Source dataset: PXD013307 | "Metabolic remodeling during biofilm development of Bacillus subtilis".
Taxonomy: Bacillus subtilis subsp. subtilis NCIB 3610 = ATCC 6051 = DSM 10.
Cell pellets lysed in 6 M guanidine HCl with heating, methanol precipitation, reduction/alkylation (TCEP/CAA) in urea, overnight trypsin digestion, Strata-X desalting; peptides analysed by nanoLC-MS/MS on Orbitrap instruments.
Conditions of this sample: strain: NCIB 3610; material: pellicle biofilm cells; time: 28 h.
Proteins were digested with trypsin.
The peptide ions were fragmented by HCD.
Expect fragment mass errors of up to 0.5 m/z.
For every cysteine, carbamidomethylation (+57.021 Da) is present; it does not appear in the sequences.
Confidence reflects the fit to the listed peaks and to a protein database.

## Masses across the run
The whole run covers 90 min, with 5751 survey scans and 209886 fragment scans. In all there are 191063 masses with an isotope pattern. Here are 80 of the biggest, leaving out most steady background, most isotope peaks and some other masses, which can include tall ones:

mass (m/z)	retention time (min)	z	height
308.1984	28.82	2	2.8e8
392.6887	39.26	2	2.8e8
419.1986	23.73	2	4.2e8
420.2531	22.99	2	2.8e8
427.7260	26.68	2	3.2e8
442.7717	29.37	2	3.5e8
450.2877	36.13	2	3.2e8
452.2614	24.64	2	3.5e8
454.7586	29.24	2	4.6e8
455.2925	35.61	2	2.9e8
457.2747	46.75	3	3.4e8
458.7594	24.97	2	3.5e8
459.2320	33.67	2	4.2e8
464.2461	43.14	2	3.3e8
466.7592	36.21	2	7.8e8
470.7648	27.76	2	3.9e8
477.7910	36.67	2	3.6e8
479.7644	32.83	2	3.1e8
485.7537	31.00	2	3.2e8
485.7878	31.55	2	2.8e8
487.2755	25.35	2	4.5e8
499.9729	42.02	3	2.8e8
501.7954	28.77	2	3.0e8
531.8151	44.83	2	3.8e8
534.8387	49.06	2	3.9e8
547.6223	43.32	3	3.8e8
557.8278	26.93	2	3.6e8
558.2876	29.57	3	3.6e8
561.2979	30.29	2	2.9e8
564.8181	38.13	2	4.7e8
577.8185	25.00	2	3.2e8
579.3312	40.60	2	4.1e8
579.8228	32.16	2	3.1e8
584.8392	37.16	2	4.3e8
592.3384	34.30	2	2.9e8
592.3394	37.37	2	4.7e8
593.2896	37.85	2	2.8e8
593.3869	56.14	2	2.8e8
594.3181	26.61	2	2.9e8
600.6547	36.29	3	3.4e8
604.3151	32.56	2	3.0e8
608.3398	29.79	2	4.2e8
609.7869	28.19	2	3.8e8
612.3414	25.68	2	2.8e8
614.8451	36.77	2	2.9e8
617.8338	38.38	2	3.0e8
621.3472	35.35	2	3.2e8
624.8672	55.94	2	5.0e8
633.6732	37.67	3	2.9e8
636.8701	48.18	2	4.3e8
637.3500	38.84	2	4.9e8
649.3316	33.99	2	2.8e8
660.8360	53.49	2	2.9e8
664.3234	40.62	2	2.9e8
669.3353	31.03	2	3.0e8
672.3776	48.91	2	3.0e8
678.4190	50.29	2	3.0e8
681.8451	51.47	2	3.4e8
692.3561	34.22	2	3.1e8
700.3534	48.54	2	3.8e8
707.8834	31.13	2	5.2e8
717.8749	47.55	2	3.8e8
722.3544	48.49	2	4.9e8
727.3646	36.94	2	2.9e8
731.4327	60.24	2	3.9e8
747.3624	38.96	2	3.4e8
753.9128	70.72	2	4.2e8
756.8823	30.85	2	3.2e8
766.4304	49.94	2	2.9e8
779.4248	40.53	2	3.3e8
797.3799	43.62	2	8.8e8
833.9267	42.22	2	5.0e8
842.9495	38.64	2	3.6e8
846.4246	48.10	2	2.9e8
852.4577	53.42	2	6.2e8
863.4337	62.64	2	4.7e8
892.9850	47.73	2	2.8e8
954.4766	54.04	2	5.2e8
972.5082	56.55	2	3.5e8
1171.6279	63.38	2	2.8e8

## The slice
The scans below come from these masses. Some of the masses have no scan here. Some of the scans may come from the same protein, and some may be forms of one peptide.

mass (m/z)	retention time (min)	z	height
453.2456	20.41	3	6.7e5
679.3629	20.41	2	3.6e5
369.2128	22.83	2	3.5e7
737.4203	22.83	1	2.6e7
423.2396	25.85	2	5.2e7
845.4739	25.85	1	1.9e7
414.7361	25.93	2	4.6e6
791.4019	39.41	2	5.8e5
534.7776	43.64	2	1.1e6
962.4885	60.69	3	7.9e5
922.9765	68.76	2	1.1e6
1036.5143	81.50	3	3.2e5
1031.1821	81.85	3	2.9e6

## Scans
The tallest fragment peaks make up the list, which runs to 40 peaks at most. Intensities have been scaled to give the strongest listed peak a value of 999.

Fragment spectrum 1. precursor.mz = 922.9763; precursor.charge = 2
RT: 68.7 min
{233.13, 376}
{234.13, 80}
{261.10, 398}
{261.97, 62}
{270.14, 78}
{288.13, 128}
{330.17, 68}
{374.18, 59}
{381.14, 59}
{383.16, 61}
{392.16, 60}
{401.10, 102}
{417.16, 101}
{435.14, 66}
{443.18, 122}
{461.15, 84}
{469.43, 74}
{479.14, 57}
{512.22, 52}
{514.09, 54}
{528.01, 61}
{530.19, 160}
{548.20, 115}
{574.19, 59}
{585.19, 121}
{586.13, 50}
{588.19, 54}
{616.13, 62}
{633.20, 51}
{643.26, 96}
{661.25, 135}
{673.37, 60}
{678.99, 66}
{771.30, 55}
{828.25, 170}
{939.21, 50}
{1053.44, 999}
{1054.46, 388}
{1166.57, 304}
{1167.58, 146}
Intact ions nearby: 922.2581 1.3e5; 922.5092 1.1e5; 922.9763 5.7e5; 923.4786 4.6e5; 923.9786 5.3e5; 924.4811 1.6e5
Peaks accounted for: 234.13 [y2], 381.14 [y3], 585.19 [y5], 771.30 [y6], 828.25 [y7], 1053.44 [y9], 1166.57 [y10], 261.10 [b2], 392.16 [b3], 479.14 [b4], 374.18 [b3-H2O], 461.15 [b4-H2O], 548.20 [b5-H2O], 661.25 [b6-H2O], 233.13 [a2], 586.13 [y5 13C], 1054.46 [y9 13C], 1167.58 [y10 13C]
Top candidate: FLMSSILPQGWGFFSK (99%)

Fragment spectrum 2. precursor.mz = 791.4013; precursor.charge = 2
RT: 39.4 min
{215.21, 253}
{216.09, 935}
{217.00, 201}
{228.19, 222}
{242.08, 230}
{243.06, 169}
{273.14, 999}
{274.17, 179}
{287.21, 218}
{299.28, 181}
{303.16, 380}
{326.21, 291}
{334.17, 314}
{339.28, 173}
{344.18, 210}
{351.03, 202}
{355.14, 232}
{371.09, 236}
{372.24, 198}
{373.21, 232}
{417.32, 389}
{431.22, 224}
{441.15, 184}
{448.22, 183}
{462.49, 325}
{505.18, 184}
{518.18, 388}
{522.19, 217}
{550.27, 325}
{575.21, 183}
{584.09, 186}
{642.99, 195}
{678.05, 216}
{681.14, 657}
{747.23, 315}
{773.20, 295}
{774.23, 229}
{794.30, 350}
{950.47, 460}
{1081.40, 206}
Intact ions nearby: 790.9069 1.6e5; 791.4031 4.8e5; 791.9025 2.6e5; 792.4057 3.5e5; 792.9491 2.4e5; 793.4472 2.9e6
Peaks accounted for: 303.16 [y3], 431.22 [y4], 518.18 [y5], 681.14 [y6], 794.30 [y7], 950.47 [y9], 1081.40 [y10], 216.09 [b2], 273.14 [b3], 355.14 [b4-NH3], 344.18 [a4]
Top candidate: SQGVEMGVIYSQVGK (99%)

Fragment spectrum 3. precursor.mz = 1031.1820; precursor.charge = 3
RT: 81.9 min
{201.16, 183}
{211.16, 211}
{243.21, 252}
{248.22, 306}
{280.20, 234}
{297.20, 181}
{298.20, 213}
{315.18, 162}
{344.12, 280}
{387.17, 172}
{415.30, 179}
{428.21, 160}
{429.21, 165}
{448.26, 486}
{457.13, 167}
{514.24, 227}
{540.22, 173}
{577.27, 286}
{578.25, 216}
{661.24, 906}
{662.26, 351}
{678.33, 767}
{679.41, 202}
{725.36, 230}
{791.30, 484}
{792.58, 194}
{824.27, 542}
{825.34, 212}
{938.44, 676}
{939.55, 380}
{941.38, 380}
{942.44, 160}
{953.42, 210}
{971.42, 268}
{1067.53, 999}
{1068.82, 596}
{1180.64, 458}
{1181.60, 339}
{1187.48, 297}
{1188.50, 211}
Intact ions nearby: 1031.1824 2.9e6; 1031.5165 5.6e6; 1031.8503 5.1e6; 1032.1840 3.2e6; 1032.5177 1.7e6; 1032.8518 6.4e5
Peaks accounted for: 248.22 [y2], 448.26 [y4], 577.27 [y5], 678.33 [y6], 791.30 [y7], 938.44 [y8], 1067.53 [y9], 1180.64 [y10], 344.12 [b3], 457.13 [b4], 514.24 [b5], 661.24 [b6], 824.27 [b7], 971.42 [b8], 1187.48 [b10], 429.21 [a4], 953.42 [b8-H2O or y17^2+], 662.26 [b6 13C], 679.41 [y6 13C], 825.34 [b7 13C], 939.55 [y8 13C], 1181.60 [y10 13C], 1188.50 [b10 13C]
Top candidate: MDPIGFYFTDPISLEGQLEFITESLTK (99%)

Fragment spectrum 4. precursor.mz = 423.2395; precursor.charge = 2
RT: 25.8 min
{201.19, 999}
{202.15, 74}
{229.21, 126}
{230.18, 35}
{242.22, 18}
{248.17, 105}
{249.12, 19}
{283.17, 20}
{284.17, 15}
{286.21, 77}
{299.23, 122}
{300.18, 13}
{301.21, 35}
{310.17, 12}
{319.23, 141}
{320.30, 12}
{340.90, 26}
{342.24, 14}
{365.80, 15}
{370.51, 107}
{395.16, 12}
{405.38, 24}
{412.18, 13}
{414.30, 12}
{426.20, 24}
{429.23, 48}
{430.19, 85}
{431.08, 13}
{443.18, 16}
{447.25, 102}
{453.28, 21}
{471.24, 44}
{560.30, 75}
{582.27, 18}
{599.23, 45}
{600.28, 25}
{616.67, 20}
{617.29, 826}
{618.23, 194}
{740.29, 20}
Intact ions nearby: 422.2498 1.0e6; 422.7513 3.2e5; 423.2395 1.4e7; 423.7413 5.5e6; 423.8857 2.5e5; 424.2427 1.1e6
Peaks accounted for: 248.17 [y2], 319.23 [y3], 447.25 [y4], 560.30 [y5], 617.29 [y6], 229.21 [b2], 286.21 [b3], 301.21 [y3-H2O], 429.23 [y4-H2O], 430.19 [y4-NH3], 599.23 [y6-H2O], 201.19 [a2], 431.08 [y4-NH3 13C], 618.23 [y6 13C]
Top candidate: DLGLQATK (99%)

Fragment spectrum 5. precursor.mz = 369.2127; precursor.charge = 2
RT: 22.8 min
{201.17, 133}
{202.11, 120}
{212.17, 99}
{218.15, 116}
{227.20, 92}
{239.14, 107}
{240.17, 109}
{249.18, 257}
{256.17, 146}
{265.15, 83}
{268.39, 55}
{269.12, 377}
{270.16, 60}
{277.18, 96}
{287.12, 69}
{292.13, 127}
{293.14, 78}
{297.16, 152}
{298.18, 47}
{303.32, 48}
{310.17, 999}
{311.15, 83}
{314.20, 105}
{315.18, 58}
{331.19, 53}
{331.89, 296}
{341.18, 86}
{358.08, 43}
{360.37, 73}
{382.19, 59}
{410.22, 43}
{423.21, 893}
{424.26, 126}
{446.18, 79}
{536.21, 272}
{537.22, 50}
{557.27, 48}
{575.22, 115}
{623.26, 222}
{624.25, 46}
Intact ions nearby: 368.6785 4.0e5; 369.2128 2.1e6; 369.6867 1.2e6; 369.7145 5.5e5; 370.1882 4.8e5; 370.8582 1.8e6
Peaks accounted for: 310.17 [y2], 423.21 [y3], 536.21 [y4], 269.12 [y4^2+], 623.26 [y5], 292.13 [y2-H2O], 297.16 [b4-H2O], 410.22 [b5-H2O], 287.12 [a4], 360.37 [parent-H2O^2+], 424.26 [y3 13C], 537.22 [y4 13C], 624.25 [y5 13C]
Top candidate: GGSIIYK (99%)

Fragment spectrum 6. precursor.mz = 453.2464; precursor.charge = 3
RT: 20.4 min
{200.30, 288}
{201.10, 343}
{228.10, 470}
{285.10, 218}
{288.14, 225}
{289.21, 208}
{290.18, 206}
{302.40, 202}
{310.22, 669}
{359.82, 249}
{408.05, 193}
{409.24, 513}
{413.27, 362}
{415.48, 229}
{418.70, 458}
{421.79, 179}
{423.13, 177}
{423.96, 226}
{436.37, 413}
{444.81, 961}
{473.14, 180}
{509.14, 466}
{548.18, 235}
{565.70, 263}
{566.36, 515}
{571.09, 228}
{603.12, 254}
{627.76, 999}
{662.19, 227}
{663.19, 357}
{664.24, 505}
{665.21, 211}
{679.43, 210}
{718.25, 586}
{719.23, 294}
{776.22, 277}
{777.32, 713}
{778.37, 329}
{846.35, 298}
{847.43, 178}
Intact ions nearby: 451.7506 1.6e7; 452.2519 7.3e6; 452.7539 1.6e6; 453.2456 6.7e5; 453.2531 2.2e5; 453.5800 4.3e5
Peaks accounted for: 310.22 [y2], 409.24 [y3], 603.12 [y5], 302.40 [y5^2+], 718.25 [y6], 359.82 [y6^2+], 846.35 [y7], 423.96 [y7^2+], 473.14 [y8^2+], 509.14 [y9^2+], 565.70 [y10^2+], 228.10 [b2], 413.27 [b4], 415.48 [y11^3+ or y7-NH3^2+], 719.23 [y6 13C], 847.43 [y7 13C]
Top candidate: NLNAVKN(+0.98)GHVYK (98%)

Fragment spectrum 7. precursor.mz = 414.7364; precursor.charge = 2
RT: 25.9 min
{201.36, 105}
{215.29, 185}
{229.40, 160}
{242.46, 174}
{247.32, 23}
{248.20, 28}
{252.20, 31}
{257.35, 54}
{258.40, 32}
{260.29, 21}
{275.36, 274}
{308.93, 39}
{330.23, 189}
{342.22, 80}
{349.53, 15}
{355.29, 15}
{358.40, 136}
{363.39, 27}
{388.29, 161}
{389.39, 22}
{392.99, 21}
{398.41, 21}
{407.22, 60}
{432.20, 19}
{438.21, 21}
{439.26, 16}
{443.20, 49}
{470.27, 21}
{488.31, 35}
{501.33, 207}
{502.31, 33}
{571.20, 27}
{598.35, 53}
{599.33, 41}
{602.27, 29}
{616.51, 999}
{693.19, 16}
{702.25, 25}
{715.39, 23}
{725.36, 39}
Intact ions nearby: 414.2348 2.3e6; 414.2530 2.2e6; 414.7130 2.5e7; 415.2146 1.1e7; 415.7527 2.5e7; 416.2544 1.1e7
Peaks accounted for: nothing assigned
Top candidate: no reliable match

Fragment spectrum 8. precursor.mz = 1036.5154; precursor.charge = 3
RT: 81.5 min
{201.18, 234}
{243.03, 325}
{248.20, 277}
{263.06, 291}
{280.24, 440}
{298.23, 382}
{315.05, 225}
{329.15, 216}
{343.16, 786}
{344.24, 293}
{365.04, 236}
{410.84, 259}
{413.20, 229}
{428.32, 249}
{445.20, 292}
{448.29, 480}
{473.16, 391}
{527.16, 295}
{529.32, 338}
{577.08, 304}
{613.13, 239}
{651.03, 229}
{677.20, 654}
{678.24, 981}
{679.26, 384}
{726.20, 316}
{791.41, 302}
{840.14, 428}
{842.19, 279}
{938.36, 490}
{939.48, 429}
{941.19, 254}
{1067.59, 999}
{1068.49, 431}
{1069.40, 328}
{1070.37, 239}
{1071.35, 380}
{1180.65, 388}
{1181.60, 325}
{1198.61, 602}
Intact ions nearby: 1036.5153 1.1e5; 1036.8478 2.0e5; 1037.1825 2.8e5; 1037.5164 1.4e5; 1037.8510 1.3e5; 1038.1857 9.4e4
Compared with scan 3, the neutral mass is about 16.00 Da heavier. The peaks in common include that scan's y2, y4, y5, y6, y7, y8, y9 and y10. Moved by the same mass: that scan's b4 to 473.16, b6 to 677.20, b7 to 840.14.
Peaks accounted for: 248.20 [y2], 448.29 [y4], 577.08 [y5], 678.24 [y6], 791.41 [y7], 938.36 [y8], 1067.59 [y9], 1180.65 [y10], 263.06 [b2], 473.16 [b4], 677.20 [b6], 840.14 [b7], 651.03 [b11^2+], 445.20 [a4], 679.26 [y6 13C], 1068.49 [y9 13C], 1181.60 [y10 13C]
Top candidate: M(+15.99)DPIGFYFTDPISLEGQLEFITESLTK (90%)

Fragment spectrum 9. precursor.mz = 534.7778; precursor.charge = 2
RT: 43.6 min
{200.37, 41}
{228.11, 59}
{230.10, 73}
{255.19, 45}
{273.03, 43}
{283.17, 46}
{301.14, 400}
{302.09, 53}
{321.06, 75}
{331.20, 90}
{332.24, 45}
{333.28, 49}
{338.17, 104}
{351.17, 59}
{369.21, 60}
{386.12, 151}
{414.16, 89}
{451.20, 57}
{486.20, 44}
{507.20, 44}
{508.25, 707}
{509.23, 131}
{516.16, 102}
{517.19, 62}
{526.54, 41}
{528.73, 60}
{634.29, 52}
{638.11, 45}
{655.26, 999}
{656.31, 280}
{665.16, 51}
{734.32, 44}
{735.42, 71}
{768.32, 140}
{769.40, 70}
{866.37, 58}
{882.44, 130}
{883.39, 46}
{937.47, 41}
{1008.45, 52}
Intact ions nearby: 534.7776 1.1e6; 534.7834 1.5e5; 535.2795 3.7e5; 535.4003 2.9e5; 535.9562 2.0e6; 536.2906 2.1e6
Peaks accounted for: 338.17 [y2], 451.20 [y3], 508.25 [y4], 655.26 [y5], 768.32 [y6], 882.44 [y7], 301.14 [b3], 414.16 [b4], 321.06 [y2-NH3], 283.17 [b3-H2O], 273.03 [a3], 386.12 [a4], 866.37 [a8], 509.23 [y4 13C], 656.31 [y5 13C], 769.40 [y6 13C], 883.39 [y7 13C]
Top candidate: ADNLFGLYR (99%)

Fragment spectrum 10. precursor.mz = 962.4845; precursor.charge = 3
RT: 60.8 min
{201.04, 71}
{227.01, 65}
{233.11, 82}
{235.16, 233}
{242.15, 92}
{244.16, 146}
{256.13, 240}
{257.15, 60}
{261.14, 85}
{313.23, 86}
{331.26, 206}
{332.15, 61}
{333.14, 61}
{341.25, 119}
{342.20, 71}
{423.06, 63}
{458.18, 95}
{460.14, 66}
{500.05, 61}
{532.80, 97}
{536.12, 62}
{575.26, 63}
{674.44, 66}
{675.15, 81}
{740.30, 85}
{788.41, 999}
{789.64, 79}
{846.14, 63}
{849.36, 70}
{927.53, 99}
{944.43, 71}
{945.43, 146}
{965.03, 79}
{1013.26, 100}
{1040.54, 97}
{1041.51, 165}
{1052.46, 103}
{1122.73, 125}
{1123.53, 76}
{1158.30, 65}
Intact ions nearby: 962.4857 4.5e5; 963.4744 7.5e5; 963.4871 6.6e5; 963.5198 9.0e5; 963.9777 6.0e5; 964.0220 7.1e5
Peaks accounted for: nothing assigned
Top candidate: no reliable match

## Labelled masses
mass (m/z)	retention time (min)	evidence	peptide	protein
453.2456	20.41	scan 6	NLNAVKN(+0.98)GHVYK	fhuD
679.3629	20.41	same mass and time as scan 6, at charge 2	NLNAVKN(+0.98)GHVYK	fhuD
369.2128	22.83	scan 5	GGSIIYK	fhuD
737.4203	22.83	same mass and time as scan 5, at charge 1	GGSIIYK	fhuD
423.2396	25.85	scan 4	DLGLQATK	fhuD
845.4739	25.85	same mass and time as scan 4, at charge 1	DLGLQATK	fhuD
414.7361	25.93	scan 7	unassigned	-
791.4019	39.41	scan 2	SQGVEMGVIYSQVGK	yitP
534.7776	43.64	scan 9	ADNLFGLYR	yitP
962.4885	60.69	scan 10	unassigned	-
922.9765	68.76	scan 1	FLMSSILPQGWGFFSK	yitP
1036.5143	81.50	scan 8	M(+15.99)DPIGFYFTDPISLEGQLEFITESLTK	fhuD
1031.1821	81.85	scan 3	MDPIGFYFTDPISLEGQLEFITESLTK	fhuD

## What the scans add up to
- Scans 1, 2 and 9: 3 peptides of Uncharacterized protein YitP (yitP, O06751). These scans cover residues 40-55, 81-89 and 93-107 of its 178 residues.
- Scans 3, 4, 5, 6 and 8: 4 peptides of Iron(3+)-hydroxamate-binding protein FhuD (fhuD, P37580). These scans cover residues 212-226 and 277-315 of its 315 residues.